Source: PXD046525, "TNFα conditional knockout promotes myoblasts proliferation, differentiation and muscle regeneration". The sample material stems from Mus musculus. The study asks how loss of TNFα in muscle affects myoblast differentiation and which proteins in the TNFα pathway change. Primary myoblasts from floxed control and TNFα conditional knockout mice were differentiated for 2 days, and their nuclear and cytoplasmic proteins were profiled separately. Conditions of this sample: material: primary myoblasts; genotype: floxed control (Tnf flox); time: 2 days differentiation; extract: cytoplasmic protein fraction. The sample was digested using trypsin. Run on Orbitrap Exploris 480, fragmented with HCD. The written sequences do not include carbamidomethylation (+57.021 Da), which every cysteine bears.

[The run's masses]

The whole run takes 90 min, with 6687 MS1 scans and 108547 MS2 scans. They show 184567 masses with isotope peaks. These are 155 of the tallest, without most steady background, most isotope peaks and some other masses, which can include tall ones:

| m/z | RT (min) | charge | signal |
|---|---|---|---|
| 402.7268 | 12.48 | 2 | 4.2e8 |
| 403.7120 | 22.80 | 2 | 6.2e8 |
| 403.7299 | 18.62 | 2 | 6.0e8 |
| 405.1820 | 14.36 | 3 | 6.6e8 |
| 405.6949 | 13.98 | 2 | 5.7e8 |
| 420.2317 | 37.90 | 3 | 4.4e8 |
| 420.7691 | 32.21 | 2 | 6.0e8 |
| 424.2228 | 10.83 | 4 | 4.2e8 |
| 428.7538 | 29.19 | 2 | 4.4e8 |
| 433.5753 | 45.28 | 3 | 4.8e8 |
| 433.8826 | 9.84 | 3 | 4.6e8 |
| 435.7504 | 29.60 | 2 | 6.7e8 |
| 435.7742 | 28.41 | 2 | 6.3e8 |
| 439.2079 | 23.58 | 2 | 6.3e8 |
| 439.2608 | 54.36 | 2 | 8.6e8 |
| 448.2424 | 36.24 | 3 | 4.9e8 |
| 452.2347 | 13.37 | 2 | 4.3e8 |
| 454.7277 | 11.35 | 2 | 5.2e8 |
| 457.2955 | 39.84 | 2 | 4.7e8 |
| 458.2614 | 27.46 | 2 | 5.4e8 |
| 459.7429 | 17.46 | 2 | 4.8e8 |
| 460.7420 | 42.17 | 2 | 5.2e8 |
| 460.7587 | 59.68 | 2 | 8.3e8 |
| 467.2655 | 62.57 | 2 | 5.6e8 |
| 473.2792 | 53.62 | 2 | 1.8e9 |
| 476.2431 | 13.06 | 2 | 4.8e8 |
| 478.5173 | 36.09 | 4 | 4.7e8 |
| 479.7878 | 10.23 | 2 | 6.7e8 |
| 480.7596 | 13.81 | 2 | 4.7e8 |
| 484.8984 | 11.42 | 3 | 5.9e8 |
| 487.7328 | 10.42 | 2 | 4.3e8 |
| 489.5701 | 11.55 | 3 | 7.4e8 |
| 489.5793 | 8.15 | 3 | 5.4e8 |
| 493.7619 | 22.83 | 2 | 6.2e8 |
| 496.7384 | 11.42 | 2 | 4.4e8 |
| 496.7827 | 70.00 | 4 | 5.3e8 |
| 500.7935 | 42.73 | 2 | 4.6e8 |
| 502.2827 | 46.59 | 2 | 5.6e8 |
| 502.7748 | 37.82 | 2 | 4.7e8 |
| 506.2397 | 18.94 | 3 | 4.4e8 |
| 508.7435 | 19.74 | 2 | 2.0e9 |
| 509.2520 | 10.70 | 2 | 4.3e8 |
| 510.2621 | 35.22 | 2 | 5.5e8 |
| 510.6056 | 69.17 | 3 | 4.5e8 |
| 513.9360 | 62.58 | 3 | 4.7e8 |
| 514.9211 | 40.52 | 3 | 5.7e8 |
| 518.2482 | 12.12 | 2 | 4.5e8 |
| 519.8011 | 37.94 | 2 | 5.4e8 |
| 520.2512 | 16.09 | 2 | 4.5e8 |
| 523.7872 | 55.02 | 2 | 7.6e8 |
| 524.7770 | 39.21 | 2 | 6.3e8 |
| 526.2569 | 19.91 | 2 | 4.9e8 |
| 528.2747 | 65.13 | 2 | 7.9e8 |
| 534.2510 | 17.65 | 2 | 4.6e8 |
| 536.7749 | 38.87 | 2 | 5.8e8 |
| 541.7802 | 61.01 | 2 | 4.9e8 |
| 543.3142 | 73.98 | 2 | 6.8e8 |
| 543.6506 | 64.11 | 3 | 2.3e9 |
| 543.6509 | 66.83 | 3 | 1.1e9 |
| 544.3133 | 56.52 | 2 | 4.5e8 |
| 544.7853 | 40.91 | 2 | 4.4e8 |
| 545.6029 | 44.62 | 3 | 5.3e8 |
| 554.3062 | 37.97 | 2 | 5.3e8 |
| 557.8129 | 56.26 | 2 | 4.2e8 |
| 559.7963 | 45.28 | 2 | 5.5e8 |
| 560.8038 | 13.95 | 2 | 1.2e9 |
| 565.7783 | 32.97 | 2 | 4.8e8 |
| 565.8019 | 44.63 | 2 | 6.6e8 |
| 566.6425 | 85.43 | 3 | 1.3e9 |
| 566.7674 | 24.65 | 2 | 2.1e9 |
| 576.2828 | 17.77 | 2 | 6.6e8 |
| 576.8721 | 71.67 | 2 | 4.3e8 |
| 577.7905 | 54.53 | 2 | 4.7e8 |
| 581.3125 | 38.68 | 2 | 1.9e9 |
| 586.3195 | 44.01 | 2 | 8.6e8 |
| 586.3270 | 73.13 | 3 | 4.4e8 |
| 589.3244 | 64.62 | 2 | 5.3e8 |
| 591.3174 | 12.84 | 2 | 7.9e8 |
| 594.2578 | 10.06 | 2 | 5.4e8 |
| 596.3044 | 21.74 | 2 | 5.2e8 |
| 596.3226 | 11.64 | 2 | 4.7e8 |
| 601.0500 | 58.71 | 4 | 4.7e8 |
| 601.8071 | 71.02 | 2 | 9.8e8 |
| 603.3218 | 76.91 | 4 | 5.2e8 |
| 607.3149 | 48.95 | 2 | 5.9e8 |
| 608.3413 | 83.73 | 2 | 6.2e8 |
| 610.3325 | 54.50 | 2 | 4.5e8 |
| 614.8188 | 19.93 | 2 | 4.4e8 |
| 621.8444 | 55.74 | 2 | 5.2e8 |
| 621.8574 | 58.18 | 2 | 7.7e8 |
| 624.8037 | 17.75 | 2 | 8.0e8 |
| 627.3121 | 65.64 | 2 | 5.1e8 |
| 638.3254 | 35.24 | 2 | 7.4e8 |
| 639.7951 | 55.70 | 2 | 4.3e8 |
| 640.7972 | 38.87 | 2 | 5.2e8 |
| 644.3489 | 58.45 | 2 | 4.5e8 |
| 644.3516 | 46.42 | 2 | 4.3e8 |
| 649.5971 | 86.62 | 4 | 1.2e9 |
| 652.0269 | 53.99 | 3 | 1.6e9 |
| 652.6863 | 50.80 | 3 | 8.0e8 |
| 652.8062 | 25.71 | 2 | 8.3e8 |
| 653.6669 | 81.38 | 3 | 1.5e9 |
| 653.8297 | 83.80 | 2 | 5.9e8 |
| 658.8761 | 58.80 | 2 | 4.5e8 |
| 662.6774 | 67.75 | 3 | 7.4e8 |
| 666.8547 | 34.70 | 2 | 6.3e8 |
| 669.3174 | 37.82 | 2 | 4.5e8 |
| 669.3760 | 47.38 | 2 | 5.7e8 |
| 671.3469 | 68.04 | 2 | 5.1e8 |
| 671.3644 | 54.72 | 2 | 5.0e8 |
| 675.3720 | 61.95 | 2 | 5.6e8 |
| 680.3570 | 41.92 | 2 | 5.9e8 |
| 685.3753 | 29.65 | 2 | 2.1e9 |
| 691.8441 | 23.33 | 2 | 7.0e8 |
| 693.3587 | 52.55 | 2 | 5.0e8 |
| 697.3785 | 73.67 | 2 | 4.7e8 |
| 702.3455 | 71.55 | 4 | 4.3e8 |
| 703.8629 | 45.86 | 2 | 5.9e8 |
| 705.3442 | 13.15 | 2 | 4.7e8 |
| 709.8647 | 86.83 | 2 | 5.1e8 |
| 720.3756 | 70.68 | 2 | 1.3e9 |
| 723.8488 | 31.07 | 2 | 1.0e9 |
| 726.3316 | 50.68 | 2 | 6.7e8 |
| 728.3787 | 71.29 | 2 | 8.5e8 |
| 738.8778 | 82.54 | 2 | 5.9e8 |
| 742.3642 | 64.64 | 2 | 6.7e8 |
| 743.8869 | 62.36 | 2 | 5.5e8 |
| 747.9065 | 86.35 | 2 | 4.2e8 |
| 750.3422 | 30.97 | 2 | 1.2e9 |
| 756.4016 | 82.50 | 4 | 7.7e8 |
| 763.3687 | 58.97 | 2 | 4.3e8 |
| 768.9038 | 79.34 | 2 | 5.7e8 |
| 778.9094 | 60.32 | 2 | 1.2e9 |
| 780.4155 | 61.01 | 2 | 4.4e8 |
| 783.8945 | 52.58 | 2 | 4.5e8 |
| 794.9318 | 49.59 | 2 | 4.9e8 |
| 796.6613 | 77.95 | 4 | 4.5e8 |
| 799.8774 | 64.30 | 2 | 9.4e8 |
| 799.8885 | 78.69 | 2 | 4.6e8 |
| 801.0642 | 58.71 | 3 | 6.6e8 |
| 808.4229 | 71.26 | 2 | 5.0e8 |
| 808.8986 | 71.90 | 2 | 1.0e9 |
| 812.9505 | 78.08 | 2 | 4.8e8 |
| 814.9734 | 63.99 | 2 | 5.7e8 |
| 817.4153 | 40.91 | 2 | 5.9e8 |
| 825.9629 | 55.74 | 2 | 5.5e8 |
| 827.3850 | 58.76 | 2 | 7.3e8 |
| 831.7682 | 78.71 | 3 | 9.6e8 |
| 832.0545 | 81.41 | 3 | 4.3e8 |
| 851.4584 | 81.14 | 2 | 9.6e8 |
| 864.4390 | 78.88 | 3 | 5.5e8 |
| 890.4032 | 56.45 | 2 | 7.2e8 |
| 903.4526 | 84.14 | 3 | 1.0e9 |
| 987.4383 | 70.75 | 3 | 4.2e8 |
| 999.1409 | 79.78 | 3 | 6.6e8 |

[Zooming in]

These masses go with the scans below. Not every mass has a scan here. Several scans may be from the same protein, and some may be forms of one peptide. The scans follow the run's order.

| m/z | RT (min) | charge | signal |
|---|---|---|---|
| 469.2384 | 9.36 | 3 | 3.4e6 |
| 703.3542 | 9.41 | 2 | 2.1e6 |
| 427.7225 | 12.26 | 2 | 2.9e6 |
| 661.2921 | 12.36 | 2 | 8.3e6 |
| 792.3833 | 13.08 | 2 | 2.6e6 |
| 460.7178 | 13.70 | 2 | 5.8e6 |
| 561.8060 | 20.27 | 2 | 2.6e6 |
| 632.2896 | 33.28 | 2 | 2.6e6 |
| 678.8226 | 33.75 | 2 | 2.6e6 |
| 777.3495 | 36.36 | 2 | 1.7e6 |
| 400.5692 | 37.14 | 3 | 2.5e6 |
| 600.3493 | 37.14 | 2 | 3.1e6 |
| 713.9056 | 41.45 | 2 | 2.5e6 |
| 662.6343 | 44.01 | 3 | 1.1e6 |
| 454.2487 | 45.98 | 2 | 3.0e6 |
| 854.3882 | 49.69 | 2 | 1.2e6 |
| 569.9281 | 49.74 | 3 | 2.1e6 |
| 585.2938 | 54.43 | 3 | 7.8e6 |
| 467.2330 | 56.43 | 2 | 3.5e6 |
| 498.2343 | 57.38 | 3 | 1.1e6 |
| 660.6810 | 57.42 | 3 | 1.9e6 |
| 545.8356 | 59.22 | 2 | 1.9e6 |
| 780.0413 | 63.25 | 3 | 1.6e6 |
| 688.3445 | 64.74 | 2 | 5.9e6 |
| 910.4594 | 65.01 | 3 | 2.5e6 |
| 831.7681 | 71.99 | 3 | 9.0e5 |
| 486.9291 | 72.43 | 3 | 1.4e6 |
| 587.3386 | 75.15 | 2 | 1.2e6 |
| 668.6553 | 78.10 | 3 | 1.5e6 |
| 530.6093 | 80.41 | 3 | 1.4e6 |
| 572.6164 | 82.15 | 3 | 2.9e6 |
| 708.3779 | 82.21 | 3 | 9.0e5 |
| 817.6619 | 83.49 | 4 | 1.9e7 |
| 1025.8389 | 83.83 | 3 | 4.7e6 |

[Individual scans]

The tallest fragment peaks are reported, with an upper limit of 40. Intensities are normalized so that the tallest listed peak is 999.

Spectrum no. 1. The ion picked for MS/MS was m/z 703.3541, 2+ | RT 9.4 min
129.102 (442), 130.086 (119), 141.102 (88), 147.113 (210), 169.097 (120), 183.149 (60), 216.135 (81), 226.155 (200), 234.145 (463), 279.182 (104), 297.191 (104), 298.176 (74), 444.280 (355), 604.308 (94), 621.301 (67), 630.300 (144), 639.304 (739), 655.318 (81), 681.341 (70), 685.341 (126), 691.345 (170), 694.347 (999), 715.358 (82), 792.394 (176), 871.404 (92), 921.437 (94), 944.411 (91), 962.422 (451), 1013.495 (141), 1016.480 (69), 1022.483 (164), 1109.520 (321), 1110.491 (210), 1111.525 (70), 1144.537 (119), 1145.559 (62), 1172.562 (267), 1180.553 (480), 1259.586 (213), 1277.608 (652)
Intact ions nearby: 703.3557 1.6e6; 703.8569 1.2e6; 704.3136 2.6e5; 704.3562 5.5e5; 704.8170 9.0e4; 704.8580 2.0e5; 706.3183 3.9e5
Candidate sequences:
- KPASTETSCPLSK (0.99)
Interpreted peaks:
129.10,y1-H2O
130.09,y1-NH3
141.10,int(PA-CO)
147.11,y1
169.10,int(PA)
216.14,y2-H2O
226.16,b2
234.15,y2
279.18,b3-H2O
297.19,b3
298.18,int(PLS)
444.28,y4
604.31,y5
621.30,b12-H2O^2
630.30,b12^2
639.30,y12^2
691.35,y6
694.35,precursor-H2O^2
715.36,b7
792.39,y7
921.44,y8
944.41,b9-H2O
962.42,b9
1022.48,y9
1109.52,y10
1172.56,b11
1180.55,y11
1259.59,b12
1277.61,y12

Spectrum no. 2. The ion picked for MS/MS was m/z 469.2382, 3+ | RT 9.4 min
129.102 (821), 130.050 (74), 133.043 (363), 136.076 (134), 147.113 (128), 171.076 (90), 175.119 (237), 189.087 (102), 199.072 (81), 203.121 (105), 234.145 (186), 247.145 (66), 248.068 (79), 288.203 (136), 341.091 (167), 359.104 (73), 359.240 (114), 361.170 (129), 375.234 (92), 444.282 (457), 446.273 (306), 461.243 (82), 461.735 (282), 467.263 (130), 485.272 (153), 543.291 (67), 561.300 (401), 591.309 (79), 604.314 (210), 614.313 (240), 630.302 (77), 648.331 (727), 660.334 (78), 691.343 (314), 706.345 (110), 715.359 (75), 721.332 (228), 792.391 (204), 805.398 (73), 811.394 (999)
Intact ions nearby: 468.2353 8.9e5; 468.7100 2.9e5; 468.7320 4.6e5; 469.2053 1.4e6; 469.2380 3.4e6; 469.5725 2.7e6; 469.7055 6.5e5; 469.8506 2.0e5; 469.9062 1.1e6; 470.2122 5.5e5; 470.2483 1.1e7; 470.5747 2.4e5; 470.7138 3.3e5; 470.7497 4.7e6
Same neutral mass as scan 1, in a different charge state and at about the same time. The peaks in common include scan 1's b7, b12^2, y1, y2, y4, y5, y6 and y7.
Candidate sequences:
- KPASTETSCPLSK (0.99)
Interpreted peaks:
129.10,y1-H2O
133.04,imm C(cam)
147.11,y1
234.15,y2
444.28,y4
467.26,b5-H2O
485.27,b5
604.31,y5
614.31,b6
630.30,b12^2
691.34,y6
715.36,b7
792.39,y7
Probable co-eluting peptide: ESCDSALR, charge 2, m/z 469.21; its peaks: y1 175.12, y2 288.20, y3 359.24, y4 446.27, y5 561.30, y6 721.33

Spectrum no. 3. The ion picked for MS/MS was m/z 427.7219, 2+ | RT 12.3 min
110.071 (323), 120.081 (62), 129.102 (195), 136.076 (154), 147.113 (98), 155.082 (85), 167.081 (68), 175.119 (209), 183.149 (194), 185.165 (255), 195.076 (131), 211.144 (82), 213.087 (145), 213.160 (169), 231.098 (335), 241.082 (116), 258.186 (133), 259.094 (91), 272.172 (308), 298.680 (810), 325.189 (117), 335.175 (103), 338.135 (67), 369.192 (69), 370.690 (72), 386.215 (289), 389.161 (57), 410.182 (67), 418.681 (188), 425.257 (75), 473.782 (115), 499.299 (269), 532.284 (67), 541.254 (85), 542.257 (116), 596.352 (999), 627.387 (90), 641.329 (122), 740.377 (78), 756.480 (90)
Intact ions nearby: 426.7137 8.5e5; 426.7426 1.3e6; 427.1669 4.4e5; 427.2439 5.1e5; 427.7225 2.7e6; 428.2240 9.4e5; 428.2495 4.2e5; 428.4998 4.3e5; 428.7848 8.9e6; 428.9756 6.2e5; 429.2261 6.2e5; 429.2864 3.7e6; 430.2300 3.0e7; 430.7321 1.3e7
Candidate sequences:
- EEPLNPR (0.98)
Interpreted peaks:
175.12,y1
183.15,int(PL-CO)
211.14,int(PL)
231.10,a2
241.08,b2-H2O
259.09,b2
272.17,y2
298.68,y5^2
325.19,int(PLN)
338.14,b3-H2O
369.19,y3-NH3
386.22,y3
499.30,y4
596.35,y5

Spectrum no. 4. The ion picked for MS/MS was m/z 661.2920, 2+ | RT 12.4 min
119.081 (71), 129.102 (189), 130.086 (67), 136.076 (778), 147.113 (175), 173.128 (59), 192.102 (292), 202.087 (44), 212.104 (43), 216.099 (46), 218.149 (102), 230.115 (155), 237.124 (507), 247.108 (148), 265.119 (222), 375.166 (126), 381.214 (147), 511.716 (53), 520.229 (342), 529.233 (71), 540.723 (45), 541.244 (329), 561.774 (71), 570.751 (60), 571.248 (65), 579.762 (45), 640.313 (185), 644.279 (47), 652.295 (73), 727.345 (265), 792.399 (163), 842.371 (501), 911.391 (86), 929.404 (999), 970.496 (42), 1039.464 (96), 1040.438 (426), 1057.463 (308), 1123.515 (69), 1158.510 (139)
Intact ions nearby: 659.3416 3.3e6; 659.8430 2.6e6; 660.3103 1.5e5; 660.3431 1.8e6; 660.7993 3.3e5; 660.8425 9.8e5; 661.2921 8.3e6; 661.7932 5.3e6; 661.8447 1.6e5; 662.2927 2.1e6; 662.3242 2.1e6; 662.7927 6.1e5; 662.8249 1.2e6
Candidate sequences:
- YTQSN[+0.9840]SVCYAK (0.99)
Interpreted peaks:
129.10,y1-H2O
130.09,y1-NH3
136.08,imm Y
147.11,y1
212.10,int(TQ-H2O)
216.10,int(QS)
218.15,y2
230.12,int(TQ)
237.12,a2
247.11,b2-H2O
265.12,b2
375.17,b3-H2O
381.21,y3
520.23,y9-H2O^2
529.23,y9^2
541.24,y4
570.75,y10-H2O^2
571.25,y10-NH3^2
579.76,y10^2
640.31,y5
727.35,y6
842.37,y7
911.39,y8-H2O
929.40,y8
1040.44,y9-NH3
1057.46,y9
1158.51,y10

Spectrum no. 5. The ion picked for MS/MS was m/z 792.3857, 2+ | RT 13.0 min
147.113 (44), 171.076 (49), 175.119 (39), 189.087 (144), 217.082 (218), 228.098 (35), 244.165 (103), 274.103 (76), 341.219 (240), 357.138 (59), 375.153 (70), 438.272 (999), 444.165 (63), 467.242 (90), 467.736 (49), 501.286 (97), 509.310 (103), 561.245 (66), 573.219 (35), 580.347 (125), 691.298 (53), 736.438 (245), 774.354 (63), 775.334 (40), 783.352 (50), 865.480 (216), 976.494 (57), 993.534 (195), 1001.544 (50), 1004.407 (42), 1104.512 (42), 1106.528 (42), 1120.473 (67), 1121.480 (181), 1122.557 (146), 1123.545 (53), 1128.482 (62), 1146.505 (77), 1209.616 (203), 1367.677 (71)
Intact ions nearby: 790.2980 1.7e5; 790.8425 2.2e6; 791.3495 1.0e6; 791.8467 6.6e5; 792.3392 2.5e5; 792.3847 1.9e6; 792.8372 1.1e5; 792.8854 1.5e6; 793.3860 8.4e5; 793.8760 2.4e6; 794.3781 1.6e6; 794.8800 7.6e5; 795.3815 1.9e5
Candidate sequences:
- SEGTSEQEGVAAPPPK (0.99)
Interpreted peaks:
147.11,y1
189.09,a2
217.08,b2
244.17,y2
274.10,b3
341.22,y3
357.14,b4-H2O
375.15,b4
438.27,y4
509.31,y5
573.22,b6-H2O
580.35,y6
736.44,y8
865.48,y9
993.53,y10
1004.41,b10
1128.48,b12-H2O
1146.51,b12
1209.62,y12
1367.68,y14

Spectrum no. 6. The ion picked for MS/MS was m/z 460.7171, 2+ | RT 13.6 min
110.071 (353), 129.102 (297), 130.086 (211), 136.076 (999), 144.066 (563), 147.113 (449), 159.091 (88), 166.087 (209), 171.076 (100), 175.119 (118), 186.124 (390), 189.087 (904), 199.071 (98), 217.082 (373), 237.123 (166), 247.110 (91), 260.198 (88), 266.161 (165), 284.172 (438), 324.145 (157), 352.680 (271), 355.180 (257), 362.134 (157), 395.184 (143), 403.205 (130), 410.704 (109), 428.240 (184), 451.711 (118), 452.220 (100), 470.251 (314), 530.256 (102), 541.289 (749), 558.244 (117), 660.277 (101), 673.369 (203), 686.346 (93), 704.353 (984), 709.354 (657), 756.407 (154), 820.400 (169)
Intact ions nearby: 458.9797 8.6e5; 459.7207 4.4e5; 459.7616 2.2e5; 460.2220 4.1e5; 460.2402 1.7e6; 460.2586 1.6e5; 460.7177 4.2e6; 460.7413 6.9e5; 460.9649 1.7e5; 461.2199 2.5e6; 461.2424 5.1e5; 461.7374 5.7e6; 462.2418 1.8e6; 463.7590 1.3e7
Candidate sequences:
- DTYAWHK (0.99)
Interpreted peaks:
110.07,imm H
129.10,y1-H2O
130.09,y1-NH3
136.08,imm Y
147.11,y1
159.09,imm W
189.09,a2
199.07,b2-H2O
217.08,b2
266.16,y2-H2O
284.17,y2
324.15,int(WH)
352.68,y5^2
362.13,b3-H2O
395.18,int(AWH)
403.21,y6^2
451.71,precursor-H2O^2
470.25,y3
541.29,y4
558.24,int(YAWH)
704.35,y5

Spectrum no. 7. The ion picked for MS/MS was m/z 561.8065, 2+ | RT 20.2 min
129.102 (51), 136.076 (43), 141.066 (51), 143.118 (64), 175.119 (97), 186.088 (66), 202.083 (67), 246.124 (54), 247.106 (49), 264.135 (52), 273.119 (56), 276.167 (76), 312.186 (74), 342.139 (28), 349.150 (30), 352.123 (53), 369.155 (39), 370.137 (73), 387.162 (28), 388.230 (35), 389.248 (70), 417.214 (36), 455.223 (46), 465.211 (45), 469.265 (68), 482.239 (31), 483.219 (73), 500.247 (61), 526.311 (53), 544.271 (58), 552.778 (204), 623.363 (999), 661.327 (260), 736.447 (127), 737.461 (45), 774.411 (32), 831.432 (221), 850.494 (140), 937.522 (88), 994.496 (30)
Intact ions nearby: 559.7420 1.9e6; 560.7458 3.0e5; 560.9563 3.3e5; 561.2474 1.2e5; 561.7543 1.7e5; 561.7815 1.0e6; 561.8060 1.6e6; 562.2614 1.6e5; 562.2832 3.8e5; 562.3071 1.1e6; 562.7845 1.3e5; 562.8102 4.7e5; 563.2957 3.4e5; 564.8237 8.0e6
Candidate sequences:
- GGASNLPHLTR (0.99)
Interpreted peaks:
175.12,y1
186.09,b3
202.08,int(SN)
273.12,b4
276.17,y2
312.19,y5^2
369.16,b5-H2O
370.14,b5-NH3
387.16,b5
389.25,y3
469.27,y8^2
482.24,b6-H2O
483.22,b6-NH3
500.25,b6
526.31,y4
623.36,y5
736.45,y6
850.49,y7
937.52,y8
Probable co-eluting peptide: QYGITGDNVR, charge 2, m/z 561.78; its peaks: b3 349.15, y3 388.23, y6 661.33, y7 774.41, y8 831.43, y9 994.50

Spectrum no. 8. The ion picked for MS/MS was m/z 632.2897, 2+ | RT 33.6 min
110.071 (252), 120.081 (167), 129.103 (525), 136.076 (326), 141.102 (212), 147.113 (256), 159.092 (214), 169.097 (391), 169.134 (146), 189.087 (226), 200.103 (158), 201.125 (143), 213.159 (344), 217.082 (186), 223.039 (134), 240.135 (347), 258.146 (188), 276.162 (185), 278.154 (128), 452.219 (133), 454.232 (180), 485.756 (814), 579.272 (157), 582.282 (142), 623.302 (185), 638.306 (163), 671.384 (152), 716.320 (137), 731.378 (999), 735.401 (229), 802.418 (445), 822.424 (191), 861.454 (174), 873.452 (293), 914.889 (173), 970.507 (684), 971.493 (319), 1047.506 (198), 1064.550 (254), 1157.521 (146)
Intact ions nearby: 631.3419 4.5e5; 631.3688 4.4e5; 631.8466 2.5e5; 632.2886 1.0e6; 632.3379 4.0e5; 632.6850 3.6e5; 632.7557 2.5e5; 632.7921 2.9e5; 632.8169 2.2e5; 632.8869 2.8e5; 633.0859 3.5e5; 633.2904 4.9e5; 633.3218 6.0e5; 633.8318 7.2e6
Candidate sequences:
- SEECSPQWLK (0.90)
Interpreted peaks:
129.10,y1-H2O
147.11,y1
159.09,imm W
189.09,a2
217.08,b2
671.38,y5
1047.51,y8

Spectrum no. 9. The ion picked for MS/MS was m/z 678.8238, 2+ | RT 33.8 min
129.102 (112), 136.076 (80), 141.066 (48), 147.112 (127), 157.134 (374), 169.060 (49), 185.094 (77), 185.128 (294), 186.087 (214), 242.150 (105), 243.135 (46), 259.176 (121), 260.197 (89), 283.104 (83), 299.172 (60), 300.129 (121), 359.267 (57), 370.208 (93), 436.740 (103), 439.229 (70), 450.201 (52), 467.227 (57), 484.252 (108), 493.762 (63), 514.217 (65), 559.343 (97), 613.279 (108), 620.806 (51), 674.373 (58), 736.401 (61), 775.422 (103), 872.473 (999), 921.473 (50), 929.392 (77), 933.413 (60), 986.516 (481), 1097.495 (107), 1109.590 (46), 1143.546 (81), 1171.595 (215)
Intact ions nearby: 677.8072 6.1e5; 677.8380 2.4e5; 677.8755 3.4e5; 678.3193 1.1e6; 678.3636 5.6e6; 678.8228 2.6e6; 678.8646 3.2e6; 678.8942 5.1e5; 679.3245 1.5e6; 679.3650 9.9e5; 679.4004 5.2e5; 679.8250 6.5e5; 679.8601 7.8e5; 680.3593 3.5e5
Candidate sequences:
- YGMNPHQTPAQL (0.60)
Interpreted peaks:
136.08,imm Y
242.15,y2-H2O
243.14,y2-NH3
613.28,b11^2
929.39,b8
1097.50,b10

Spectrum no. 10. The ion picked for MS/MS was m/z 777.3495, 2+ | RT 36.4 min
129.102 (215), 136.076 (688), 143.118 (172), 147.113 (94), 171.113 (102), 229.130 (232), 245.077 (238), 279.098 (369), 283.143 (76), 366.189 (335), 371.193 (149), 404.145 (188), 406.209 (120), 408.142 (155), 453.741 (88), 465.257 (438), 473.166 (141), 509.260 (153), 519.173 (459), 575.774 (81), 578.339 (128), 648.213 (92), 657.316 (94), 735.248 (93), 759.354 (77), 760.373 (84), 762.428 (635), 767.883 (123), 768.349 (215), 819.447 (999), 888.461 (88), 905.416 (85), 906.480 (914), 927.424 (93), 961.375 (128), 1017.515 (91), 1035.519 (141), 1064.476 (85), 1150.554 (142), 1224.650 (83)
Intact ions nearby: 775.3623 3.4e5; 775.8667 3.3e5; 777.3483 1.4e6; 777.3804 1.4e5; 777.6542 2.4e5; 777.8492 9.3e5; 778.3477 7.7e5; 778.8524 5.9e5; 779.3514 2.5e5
Candidate sequences: none found

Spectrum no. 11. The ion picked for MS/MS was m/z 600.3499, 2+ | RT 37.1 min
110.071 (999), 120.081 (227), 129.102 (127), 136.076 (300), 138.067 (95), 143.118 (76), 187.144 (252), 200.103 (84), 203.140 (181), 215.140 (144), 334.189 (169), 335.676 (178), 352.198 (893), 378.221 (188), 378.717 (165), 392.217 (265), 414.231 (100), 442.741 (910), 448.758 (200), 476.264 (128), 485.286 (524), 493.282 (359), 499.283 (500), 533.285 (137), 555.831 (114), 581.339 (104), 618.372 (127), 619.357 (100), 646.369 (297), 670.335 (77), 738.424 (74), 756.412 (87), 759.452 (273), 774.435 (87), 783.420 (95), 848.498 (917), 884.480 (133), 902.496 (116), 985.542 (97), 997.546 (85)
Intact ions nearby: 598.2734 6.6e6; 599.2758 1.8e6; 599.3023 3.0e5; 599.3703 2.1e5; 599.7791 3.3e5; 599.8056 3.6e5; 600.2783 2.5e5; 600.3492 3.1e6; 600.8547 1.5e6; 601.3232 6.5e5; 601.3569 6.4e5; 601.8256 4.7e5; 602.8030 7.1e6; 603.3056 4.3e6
Candidate sequences:
- TLHPAVHAGILA (0.99)
Interpreted peaks:
110.07,imm H
187.14,a2
203.14,y2
215.14,b2
334.19,b3-H2O
352.20,b3
378.72,b7^2
414.23,b8^2
442.74,b9^2
476.26,int(PAVHA)
493.28,y10^2
499.28,b10^2
533.29,int(PAVHAG)
555.83,b11^2
581.34,y6
619.36,b6
756.41,b7
848.50,y9
884.48,b9

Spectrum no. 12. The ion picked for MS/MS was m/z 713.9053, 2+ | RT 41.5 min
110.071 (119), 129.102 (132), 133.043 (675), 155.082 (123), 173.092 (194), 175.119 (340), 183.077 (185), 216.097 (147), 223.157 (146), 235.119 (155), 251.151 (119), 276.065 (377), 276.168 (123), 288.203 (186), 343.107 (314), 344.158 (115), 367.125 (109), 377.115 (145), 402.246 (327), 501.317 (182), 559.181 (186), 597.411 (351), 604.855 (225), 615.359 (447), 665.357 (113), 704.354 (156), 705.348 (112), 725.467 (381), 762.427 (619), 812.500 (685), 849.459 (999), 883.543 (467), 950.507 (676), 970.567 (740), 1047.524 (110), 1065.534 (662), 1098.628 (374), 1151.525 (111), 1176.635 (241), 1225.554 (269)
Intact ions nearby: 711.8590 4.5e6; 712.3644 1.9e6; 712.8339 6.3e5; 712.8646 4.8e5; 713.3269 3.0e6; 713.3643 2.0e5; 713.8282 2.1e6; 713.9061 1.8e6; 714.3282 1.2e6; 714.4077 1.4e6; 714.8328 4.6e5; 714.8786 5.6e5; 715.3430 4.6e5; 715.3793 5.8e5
Candidate sequences:
- LSQQSASGAPVLLR (0.99)
Interpreted peaks:
175.12,y1
216.10,int(ASG)
288.20,y2
344.16,int(SQQ)
597.41,y5
725.47,y7
812.50,y8
883.54,y9
970.57,y10
1098.63,y11
Probable co-eluting peptide: EACDTSFNVNLR, charge 2, m/z 713.33; its peaks: y3 402.25, y4 501.32, y5 615.36, y6 762.43, y7 849.46, y8 950.51, y9 1065.53

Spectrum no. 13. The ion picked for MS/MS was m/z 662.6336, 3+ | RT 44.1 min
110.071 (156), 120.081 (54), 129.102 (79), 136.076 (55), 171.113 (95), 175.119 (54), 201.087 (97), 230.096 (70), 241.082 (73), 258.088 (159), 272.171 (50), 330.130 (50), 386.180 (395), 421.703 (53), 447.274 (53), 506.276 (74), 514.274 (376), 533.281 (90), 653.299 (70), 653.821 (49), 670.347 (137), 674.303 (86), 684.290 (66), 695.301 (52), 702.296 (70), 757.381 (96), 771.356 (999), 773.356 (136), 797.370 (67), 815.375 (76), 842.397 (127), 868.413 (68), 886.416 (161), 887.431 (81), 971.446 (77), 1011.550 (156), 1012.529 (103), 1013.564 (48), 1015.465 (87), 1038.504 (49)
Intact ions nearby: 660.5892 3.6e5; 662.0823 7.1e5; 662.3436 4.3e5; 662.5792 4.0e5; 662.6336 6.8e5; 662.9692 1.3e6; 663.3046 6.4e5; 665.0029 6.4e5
Candidate sequences:
- ESIQEDLAEEAPCPQGGR (0.99)
Interpreted peaks:
175.12,y1
201.09,int(AE)
330.13,int(AEE)
386.18,y7^2
421.70,y8^2
514.27,y5
674.30,y6
684.29,b6-H2O
702.30,b6
771.36,y7
797.37,b7-H2O
815.38,b7
842.40,y8
868.41,b8-H2O
886.42,b8
971.45,y9
1015.47,b9

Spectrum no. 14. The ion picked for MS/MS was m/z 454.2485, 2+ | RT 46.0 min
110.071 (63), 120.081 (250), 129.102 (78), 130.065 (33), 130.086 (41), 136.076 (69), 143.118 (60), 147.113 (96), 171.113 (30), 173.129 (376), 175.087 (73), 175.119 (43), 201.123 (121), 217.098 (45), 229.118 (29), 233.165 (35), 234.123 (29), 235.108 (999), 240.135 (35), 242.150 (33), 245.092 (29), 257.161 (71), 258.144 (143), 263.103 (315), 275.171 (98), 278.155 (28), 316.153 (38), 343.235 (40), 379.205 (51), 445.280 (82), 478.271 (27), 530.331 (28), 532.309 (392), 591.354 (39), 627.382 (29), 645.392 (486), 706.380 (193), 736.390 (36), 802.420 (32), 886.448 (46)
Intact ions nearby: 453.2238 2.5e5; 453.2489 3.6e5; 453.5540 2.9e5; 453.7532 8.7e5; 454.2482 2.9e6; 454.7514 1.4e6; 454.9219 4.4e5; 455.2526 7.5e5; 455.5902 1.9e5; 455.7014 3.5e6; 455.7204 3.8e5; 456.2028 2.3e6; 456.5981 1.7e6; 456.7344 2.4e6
Candidate sequences:
- DFLSGIQK (0.99)
Interpreted peaks:
120.08,imm F
129.10,y1-H2O
130.09,y1-NH3
143.12,int(GI-CO)
147.11,y1
171.11,int(GI)
235.11,a2
242.15,int(IQ)
245.09,b2-H2O
257.16,y2-H2O
258.14,y2-NH3
263.10,b2
275.17,y2
445.28,y4
532.31,y5
627.38,y6-H2O
645.39,y6
Probable co-eluting peptide: SLDLVTMK, charge 2, m/z 453.75; its peaks: b2 201.12, y2 278.16, b3 316.15, y4 478.27, y5 591.35, y6 706.38

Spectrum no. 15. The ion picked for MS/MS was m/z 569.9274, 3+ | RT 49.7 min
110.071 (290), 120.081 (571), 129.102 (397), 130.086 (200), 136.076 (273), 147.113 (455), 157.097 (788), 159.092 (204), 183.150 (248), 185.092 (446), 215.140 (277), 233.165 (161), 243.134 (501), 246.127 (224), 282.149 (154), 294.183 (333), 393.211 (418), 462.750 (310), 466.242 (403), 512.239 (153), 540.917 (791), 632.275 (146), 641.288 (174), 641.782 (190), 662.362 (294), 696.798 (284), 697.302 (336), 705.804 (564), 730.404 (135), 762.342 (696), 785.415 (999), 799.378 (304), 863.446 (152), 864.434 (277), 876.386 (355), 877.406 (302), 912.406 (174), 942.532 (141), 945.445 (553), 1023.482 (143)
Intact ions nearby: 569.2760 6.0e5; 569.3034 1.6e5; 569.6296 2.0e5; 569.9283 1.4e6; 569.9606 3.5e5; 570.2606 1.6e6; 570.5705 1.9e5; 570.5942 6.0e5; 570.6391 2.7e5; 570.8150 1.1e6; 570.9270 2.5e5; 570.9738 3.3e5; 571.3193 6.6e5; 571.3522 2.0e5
Candidate sequences:
- SPLEEESHSTWMFK (0.99)
Interpreted peaks:
110.07,imm H
120.08,imm F
129.10,y1-H2O
130.09,y1-NH3
147.11,y1
157.10,a2
159.09,imm W
185.09,b2
215.14,int(LE-CO)
243.13,int(LE)
294.18,y2
512.24,y8^2
540.92,y13^3
632.28,y10-H2O^2
641.29,y10^2
696.80,y11-H2O^2
697.30,y11-NH3^2
705.80,y11^2
762.34,y12^2
799.38,y6
1023.48,y8

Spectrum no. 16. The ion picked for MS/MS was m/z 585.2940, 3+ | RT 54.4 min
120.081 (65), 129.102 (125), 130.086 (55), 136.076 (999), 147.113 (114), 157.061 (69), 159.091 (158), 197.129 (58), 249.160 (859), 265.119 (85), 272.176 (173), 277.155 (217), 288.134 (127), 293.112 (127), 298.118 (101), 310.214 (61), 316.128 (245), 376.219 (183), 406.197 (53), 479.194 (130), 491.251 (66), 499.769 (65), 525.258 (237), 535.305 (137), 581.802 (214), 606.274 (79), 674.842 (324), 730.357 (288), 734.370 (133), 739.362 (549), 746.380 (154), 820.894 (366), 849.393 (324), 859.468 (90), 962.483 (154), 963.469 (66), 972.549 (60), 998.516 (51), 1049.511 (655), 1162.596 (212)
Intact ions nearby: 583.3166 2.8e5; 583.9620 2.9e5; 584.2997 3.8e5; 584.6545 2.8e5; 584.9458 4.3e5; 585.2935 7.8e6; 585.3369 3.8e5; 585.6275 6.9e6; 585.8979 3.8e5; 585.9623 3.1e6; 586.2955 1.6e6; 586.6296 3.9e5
Candidate sequences:
- LYEWISIDKDDTGAK (0.99)
Interpreted peaks:
129.10,y1-H2O
130.09,y1-NH3
136.08,imm Y
147.11,y1
159.09,imm W
249.16,a2
265.12,int(YE-CO)
277.16,b2
288.13,int(EW-CO)
293.11,int(YE)
298.12,int(EW-H2O)
316.13,int(EW)
376.22,y4
406.20,b3
479.19,int(YEW)
491.25,y5
525.26,y10^2
581.80,y11^2
606.27,y6
674.84,y12^2
730.36,y13-H2O^2
734.37,y7
739.36,y13^2
820.89,y14^2
849.39,y8
962.48,y9
1049.51,y10
1162.60,y11

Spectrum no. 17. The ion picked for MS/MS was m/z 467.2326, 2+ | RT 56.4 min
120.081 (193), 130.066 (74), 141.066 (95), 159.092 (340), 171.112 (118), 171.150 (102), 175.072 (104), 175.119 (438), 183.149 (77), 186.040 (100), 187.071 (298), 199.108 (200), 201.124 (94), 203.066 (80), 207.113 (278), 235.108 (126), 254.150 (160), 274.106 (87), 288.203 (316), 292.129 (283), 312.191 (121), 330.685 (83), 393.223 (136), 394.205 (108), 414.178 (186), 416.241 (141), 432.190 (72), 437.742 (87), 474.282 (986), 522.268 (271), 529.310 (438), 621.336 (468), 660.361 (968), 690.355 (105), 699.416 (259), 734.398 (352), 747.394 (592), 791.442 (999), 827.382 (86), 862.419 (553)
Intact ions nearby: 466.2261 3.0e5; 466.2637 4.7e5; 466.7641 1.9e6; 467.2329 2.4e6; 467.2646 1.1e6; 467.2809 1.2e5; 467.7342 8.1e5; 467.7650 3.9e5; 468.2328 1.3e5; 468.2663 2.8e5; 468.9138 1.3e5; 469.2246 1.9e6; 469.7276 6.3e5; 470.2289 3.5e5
Candidate sequences:
- AN[+0.9840]SWWLR (0.99)
Interpreted peaks:
159.09,imm W
175.07,int(N[+0.9840]S-CO)
175.12,y1
187.07,b2
203.07,int(N[+0.9840]S)
274.11,b3
288.20,y2
330.69,y4^2
474.28,y3
660.36,y4
747.39,y5
862.42,y6

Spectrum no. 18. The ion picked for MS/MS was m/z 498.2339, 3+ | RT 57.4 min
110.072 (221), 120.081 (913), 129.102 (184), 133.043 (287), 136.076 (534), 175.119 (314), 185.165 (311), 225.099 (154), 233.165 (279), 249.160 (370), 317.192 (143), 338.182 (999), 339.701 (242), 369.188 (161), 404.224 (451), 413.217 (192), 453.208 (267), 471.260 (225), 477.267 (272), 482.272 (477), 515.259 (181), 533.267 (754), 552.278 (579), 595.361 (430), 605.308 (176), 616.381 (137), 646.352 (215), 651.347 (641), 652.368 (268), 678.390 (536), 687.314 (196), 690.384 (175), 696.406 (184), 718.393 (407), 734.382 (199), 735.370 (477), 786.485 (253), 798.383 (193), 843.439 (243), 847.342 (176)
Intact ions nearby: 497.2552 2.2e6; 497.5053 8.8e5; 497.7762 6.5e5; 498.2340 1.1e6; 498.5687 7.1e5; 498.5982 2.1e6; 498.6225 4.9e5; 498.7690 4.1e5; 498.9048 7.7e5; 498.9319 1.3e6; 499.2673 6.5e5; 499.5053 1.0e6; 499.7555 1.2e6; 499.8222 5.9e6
Candidate sequences:
- SHSIFDCLESAAR (0.99)
Interpreted peaks:
110.07,imm H
120.08,imm F
133.04,imm C(cam)
175.12,y1
225.10,b2
317.19,y3
404.22,y4
515.26,y5-H2O
533.27,y5
646.35,y6
687.31,b6
847.34,b7
Probable co-eluting peptide: RPDLLTM[+15.9949]VVDYR, charge 3, m/z 498.60; its peaks: y2 338.18, b3 369.19, y3 453.21, b4 482.27, y4 552.28, y5 651.35, b6 696.41, y6 798.38, b7 843.44

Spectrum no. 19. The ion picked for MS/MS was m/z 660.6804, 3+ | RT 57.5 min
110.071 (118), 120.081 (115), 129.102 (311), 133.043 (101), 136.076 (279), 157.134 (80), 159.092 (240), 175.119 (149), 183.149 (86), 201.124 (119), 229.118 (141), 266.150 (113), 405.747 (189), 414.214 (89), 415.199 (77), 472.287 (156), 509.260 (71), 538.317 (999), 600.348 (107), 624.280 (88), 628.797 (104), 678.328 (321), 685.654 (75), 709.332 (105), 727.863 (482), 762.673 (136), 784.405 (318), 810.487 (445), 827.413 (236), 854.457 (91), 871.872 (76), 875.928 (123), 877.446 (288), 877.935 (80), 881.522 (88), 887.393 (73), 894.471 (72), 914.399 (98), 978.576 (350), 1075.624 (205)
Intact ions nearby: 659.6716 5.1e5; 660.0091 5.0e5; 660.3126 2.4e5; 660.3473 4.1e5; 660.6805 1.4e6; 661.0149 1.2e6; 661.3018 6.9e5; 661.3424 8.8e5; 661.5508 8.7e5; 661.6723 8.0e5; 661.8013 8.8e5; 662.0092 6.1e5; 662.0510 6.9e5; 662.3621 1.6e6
Candidate sequences:
- ALQDMSSTAPPAPLQPSIR (0.90)
Interpreted peaks:
157.13,a2
175.12,y1
266.15,int(APP)
405.75,y7^2
472.29,y4
538.32,y10^2
600.35,y5
810.49,y7
881.52,y8
887.39,b9-H2O
978.58,y9
1075.62,y10

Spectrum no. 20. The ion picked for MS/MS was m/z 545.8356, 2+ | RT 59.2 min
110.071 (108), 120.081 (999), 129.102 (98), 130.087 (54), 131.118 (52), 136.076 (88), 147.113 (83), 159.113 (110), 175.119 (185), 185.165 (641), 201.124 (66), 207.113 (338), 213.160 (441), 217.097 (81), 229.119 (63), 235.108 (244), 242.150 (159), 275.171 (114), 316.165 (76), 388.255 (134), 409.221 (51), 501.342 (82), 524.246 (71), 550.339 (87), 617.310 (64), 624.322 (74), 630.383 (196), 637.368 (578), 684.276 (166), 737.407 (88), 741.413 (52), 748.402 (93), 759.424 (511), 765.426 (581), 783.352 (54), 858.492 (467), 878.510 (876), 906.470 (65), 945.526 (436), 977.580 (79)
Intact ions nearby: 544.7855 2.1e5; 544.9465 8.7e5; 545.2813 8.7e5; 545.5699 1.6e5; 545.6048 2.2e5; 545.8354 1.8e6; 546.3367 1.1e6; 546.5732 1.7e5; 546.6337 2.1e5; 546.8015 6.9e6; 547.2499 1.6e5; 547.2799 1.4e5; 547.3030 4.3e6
Candidate sequences:
- LVIQSYLVR (0.99)
Interpreted peaks:
136.08,imm Y
175.12,y1
185.17,a2
213.16,b2
242.15,int(IQ)
550.34,y4
637.37,y5
748.40,y6-NH3
765.43,y6
878.51,y7
977.58,y8
Probable co-eluting peptide: FSVEEIIQK, charge 2, m/z 546.80; its peaks: y1 147.11, b2 235.11, y2 275.17, y3 388.26, y4 501.34, y5 630.38, y6 759.42, y7 858.49, y8 945.53

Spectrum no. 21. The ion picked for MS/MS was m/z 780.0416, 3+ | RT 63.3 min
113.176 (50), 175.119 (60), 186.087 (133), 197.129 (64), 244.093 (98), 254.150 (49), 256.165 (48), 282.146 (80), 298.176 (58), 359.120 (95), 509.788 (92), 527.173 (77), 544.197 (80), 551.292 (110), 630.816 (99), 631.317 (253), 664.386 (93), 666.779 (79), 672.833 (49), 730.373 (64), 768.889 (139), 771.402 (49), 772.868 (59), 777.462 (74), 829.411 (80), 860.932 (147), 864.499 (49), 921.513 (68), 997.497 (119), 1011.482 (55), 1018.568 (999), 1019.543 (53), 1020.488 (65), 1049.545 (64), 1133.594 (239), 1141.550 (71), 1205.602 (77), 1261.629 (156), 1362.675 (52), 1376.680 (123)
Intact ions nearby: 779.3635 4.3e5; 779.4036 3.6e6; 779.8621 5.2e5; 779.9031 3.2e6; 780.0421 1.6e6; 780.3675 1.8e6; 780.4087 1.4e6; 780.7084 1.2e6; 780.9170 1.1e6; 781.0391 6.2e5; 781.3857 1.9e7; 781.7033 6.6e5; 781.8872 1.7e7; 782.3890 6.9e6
Candidate sequences:
- [+42.0106]-ASVCGTPSPGGALGSPAPAWYHR (0.90)
Interpreted peaks:
175.12,y1
282.15,b3-H2O
768.89,y15^2
829.41,y6
860.93,y17^2
997.50,y8
1141.55,y10

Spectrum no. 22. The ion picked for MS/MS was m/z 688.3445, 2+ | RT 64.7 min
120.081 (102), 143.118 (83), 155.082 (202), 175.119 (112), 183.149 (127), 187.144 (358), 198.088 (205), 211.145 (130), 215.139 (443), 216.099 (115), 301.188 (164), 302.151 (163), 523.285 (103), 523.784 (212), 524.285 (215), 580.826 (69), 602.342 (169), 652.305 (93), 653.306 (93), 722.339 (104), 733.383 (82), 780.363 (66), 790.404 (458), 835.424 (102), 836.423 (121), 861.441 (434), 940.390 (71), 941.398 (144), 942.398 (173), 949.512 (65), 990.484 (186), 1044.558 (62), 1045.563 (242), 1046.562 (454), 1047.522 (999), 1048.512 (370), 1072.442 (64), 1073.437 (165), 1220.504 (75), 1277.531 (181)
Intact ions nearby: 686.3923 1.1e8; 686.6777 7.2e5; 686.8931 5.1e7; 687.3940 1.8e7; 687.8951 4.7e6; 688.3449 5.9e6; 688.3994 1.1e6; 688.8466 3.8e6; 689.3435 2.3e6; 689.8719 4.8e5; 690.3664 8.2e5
Candidate sequences:
- ASGLGEAGMGAWLR (0.99)
Interpreted peaks:
175.12,y1
198.09,b3-H2O
216.10,b3
602.34,y5
733.38,y6
790.40,y7
861.44,y8
990.48,y9

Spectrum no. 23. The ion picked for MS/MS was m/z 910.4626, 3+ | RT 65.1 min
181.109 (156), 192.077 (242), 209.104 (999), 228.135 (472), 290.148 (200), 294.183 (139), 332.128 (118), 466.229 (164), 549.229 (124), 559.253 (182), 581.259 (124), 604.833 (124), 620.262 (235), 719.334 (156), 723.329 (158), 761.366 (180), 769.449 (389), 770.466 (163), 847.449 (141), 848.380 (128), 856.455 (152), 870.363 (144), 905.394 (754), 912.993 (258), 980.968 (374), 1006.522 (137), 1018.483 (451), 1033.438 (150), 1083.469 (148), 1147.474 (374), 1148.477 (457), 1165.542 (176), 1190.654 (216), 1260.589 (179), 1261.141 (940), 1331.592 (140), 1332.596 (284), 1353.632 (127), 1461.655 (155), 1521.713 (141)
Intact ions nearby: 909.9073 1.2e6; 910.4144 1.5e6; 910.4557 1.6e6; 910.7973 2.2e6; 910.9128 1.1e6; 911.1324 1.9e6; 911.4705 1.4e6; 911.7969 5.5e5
Candidate sequences:
- AHPRPPLPPGTSPASTFLGEVASGDDR (0.90)
Interpreted peaks:
181.11,a2
209.10,b2
290.15,y2
549.23,y5
604.83,b12^2
620.26,y6
719.33,y7
761.37,y15^2
769.45,b7
847.45,b17-H2O^2
848.38,y8
856.46,b17^2
905.39,y9
912.99,b18^2
980.97,y20^2
1018.48,y10
1165.54,y11
1190.65,b12-H2O
1261.14,y25^2
1353.63,y13
1521.71,y15
Probable co-eluting peptide: LNMEAINYM[+15.9949]AADGDFK, charge 2, m/z 909.91; its peaks: b2 228.14, y2 294.18, y4 466.23, b5 559.25, y5 581.26, y7 723.33, y8 870.36, y9 1033.44, y10 1147.47, y12 1331.59

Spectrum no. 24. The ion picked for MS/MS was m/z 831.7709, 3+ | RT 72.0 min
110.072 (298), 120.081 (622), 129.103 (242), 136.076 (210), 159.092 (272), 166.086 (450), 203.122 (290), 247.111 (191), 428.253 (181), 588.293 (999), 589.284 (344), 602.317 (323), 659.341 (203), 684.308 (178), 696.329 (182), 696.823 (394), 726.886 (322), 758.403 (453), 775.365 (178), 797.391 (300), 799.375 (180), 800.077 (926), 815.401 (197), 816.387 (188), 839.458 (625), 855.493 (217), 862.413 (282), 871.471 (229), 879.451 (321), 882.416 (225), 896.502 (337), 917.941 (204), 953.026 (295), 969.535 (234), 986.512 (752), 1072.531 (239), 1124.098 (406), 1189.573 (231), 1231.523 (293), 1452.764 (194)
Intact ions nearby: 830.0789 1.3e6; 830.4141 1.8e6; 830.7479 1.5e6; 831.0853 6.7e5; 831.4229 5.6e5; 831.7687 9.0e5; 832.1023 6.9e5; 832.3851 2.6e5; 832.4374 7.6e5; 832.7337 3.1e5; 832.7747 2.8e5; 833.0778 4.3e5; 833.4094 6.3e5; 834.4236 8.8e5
Candidate sequences:
- VM[+15.9949]DNLNLPKPQQIDIAVPANMR (0.90)
Interpreted peaks:
247.11,b2
588.29,y5
726.89,y13^2
758.40,y7
799.38,b7-NH3
816.39,b7
839.46,y15^2
871.47,y8
953.03,y17^2
986.51,y9
1124.10,y20^2
1452.76,y13

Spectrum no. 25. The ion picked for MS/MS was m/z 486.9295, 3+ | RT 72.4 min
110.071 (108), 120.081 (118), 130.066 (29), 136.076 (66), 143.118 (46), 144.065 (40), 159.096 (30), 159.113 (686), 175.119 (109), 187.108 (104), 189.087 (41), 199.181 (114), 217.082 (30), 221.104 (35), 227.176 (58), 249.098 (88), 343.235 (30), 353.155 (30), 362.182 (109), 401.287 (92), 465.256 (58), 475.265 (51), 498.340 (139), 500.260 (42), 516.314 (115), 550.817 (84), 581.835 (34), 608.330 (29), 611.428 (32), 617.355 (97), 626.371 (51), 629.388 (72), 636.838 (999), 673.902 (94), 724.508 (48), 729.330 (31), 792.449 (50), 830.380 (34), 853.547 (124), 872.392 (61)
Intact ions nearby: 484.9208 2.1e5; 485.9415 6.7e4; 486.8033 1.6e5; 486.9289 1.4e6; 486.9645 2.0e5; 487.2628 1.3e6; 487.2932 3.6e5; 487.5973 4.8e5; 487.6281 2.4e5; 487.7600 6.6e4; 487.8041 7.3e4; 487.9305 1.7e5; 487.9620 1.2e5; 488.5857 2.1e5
Candidate sequences:
- SVGDREWLDLLR (0.99)
Interpreted peaks:
159.11,a2
175.12,y1
187.11,b2
199.18,int(LL-CO)
227.18,int(LL)
401.29,y3
516.31,y4
550.82,y8^2
608.33,y9^2
636.84,y10^2
830.38,b7

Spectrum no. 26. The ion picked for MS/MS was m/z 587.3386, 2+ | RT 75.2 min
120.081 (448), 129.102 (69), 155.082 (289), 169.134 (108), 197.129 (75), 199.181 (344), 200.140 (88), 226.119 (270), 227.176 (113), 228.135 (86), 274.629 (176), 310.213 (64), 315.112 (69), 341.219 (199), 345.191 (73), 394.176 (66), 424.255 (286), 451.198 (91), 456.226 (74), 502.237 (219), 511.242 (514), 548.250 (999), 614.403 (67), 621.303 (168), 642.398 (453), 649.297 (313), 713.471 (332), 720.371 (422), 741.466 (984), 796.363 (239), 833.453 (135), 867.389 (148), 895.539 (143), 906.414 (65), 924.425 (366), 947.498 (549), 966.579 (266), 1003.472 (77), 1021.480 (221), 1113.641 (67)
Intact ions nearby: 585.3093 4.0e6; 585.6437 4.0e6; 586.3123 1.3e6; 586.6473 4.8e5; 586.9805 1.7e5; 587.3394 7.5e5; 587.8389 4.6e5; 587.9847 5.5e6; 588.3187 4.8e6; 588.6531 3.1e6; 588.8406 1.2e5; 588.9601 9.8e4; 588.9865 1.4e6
Candidate sequences:
- IINIVEVMSR (0.90)
Interpreted peaks:
199.18,a2
227.18,b2
341.22,b3
621.30,y5
720.37,y6
833.45,y7
947.50,y8

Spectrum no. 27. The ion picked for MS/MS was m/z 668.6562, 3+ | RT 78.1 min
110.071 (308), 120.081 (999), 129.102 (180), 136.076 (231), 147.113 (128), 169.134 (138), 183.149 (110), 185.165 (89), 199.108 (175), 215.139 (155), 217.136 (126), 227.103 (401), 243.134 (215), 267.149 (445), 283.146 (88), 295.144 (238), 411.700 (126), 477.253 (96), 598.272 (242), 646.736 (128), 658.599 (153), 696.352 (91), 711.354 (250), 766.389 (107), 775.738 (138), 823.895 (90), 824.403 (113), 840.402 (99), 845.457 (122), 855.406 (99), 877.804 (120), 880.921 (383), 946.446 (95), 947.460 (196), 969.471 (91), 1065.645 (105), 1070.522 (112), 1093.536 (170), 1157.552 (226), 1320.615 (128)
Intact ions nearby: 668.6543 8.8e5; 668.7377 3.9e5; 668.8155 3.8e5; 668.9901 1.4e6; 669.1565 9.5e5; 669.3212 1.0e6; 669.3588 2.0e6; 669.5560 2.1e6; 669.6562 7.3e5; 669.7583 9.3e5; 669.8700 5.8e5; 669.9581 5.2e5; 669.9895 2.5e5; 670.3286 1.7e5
Candidate sequences:
- FFIEFYSTCLEEYKK (0.99)
Interpreted peaks:
120.08,imm F
129.10,y1-H2O
136.08,imm Y
147.11,y1
267.15,a2
295.14,b2
696.35,y5
855.41,y13^2
969.47,y7
1070.52,y8
1157.55,y9
1320.62,y10

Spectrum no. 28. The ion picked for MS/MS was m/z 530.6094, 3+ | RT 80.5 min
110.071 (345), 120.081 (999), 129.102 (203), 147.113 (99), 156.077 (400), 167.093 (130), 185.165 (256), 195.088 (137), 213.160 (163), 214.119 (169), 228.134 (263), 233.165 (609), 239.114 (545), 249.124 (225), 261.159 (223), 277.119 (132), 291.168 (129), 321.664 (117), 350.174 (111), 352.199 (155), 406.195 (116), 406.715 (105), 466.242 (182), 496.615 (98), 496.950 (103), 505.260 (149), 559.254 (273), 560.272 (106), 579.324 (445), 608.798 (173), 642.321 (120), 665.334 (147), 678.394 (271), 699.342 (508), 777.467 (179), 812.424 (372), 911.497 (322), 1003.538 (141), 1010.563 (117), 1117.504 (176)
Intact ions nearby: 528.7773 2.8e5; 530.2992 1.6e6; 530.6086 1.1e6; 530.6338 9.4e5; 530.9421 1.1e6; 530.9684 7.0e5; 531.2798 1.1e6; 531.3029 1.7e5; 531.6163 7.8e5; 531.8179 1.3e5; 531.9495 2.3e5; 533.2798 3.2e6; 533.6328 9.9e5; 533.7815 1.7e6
Candidate sequences:
- FIIVSAFDHFASVH (0.80)
Interpreted peaks:
110.07,imm H
120.08,imm F
156.08,y1
233.17,a2
261.16,b2
406.20,y11^3
559.25,y10^2
560.27,y5
608.80,y11^2
665.33,y12^2
1117.50,y10

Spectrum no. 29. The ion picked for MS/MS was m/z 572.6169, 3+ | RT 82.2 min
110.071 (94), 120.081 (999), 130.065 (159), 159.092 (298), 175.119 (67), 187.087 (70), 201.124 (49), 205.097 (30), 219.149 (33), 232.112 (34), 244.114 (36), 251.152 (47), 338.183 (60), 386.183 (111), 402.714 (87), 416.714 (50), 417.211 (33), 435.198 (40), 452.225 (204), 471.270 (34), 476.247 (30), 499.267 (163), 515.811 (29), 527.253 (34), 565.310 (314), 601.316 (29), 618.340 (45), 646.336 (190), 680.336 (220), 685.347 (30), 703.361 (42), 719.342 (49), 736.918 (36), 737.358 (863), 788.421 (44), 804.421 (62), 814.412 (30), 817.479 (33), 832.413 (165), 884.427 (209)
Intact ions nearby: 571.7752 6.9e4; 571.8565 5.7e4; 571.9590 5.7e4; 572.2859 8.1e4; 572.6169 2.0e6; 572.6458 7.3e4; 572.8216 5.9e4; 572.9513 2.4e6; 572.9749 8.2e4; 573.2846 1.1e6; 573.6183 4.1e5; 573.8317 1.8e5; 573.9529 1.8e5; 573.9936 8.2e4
Candidate sequences:
- FTHLFWFGDLNYR (0.99)
Interpreted peaks:
110.07,imm H
120.08,imm F
159.09,imm W
175.12,y1
205.10,int(FG)
251.15,int(HL)
338.18,y2
386.18,b3
416.71,b6^2
435.20,y3-NH3
452.23,y3
471.27,a4
499.27,b4
565.31,y4
618.34,a5
646.34,b5
680.34,y5
719.34,y6-H2O
737.36,y6
804.42,a6
814.41,b6-H2O
832.41,b6
884.43,y7

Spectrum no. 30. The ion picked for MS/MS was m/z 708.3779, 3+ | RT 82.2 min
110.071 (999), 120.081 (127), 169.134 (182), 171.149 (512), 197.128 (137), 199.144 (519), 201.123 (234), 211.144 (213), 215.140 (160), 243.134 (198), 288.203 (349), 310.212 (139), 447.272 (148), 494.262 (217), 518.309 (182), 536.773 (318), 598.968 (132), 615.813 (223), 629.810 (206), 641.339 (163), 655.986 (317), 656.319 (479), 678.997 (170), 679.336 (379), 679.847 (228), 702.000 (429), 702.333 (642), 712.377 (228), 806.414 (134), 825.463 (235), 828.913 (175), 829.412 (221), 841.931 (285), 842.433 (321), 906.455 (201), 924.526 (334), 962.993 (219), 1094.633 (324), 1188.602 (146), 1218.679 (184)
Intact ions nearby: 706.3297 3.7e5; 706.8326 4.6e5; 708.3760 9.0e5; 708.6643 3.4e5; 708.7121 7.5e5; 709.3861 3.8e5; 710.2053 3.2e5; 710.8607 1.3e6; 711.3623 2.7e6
Candidate sequences:
- VVIEACDELGIVLAHTDLR (0.99)
Interpreted peaks:
110.07,imm H
171.15,a2
199.14,b2
215.14,int(IE-CO)
243.13,int(IE)
288.20,y2
641.34,y5
712.38,y6
806.41,y14^2
825.46,y7
841.93,y15^2
842.43,y15^2 M+1
906.46,y16^2
924.53,y8
962.99,y17^2
1094.63,y10

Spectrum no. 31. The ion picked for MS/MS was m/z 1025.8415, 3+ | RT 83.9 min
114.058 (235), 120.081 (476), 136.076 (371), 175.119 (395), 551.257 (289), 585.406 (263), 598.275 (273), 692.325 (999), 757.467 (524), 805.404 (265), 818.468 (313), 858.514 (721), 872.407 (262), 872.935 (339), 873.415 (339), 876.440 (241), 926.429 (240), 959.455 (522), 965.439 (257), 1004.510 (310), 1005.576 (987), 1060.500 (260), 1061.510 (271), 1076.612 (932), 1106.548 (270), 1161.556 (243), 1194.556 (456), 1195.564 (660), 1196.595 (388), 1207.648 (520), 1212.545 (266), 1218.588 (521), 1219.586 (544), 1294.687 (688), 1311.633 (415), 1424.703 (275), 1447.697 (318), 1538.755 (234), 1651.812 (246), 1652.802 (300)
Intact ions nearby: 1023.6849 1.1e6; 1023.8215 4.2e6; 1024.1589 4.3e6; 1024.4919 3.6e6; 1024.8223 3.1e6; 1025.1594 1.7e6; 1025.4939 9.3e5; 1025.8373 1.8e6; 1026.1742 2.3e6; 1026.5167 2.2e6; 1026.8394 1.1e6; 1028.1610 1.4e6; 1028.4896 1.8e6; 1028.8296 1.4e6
Candidate sequences:
- ASPGHTPGCVTFVLNDQSMAFTGDALLIR (0.90)
Interpreted peaks:
120.08,imm F
175.12,y1
551.26,b6
585.41,y5
757.47,y7
858.51,y8
926.43,b18-NH3^2
1005.58,y9
1076.61,y10
1194.56,b12-H2O
1195.56,b12-H2O M+1
1207.65,y11
1212.55,b12
1294.69,y12
1311.63,b13
1424.70,b14
1538.76,b15
1651.81,y15
1652.80,y15 M+1

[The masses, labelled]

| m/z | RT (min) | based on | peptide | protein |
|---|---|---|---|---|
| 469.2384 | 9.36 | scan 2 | KPASTETSCPLSK | Inppl1 |
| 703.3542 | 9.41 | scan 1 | KPASTETSCPLSK | Inppl1 |
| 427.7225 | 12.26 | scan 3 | EEPLNPR | Inppl1 |
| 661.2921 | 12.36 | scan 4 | YTQSN[+0.9840]SVCYAK | Atic |
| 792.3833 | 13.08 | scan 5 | SEGTSEQEGVAAPPPK | Inppl1 |
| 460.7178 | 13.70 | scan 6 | DTYAWHK | Inppl1 |
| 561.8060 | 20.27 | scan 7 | GGASNLPHLTR | Inppl1 |
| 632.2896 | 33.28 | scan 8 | SEECSPQWLK | Kiaa1671 |
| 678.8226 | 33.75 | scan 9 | YGMNPHQTPAQL (uncertain) | Atic, if the peptide is right |
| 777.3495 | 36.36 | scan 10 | not assigned | - |
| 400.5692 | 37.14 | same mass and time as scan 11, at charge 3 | TLHPAVHAGILA | Atic |
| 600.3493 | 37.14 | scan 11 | TLHPAVHAGILA | Atic |
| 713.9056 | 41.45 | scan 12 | LSQQSASGAPVLLR | Ethe1 |
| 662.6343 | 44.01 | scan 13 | ESIQEDLAEEAPCPQGGR | Inppl1 |
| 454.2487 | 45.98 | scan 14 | DFLSGIQK | Inppl1 |
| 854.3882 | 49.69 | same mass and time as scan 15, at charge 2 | SPLEEESHSTWMFK | Kiaa1671 |
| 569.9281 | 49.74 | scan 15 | SPLEEESHSTWMFK | Kiaa1671 |
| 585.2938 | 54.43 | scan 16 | LYEWISIDKDDTGAK | Inppl1 |
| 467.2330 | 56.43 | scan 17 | AN[+0.9840]SWWLR | Atic |
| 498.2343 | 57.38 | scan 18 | SHSIFDCLESAAR | Tssc4 |
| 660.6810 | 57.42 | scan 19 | ALQDMSSTAPPAPLQPSIR | Inppl1 |
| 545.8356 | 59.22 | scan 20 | LVIQSYLVR | Ift25 |
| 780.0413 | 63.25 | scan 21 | [+42.0106]-ASVCGTPSPGGALGSPAPAWYHR | Inppl1 |
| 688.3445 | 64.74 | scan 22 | ASGLGEAGMGAWLR | Inppl1 |
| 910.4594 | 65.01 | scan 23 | AHPRPPLPPGTSPASTFLGEVASGDDR | Inppl1 |
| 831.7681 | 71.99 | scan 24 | VM[+15.9949]DNLNLPKPQQIDIAVPANMR | Ethe1 |
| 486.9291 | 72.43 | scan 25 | SVGDREWLDLLR | Inppl1 |
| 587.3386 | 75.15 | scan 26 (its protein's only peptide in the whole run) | IINIVEVMSR | Atg101 (rests on one peptide) |
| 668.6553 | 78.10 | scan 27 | FFIEFYSTCLEEYKK | Inppl1 |
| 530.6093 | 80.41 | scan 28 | FIIVSAFDHFASVH (uncertain) | Ift25, if the peptide is right |
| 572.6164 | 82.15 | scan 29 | FTHLFWFGDLNYR | Inppl1 |
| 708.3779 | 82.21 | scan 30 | VVIEACDELGIVLAHTDLR | Atic |
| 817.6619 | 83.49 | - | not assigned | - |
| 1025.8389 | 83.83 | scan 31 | ASPGHTPGCVTFVLNDQSMAFTGDALLIR | Ethe1 |

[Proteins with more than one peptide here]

- Scans 1, 2, 3, 5, 6, 7, 13, 14, 16, 19, 21, 22, 23, 25, 27 and 29: 15 peptides of Phosphatidylinositol 3,4,5-trisphosphate 5-phosphatase 2 (Inppl1, Q6P549). These scans cover residues 2-24, 199-209, 273-280, 285-303, 476-487, 600-612, 670-676, 766-780, 886-900, 919-931, 955-961, 964-979, 1094-1120 and 1174-1205 of its 1257 residues.
- Scans 4, 11, 17 and 30: 4 peptides of Bifunctional purine biosynthesis protein ATIC (Atic, Q9CWJ9). These scans cover residues 67-78, 427-437, 462-468 and 570-588 of its 592 residues. Scan 9 may belong here too.
- Scans 8 and 15: 2 peptides of Uncharacterized protein KIAA1671 (Kiaa1671, Q8BRV5). These scans cover residues 179-192 and 284-293 of its 308 residues.
- Scans 12, 24 and 31: 3 peptides of Persulfide dioxygenase ETHE1, mitochondrial (Ethe1, Q9DCM0). These scans cover residues 13-26, 131-159 and 225-246 of its 254 residues.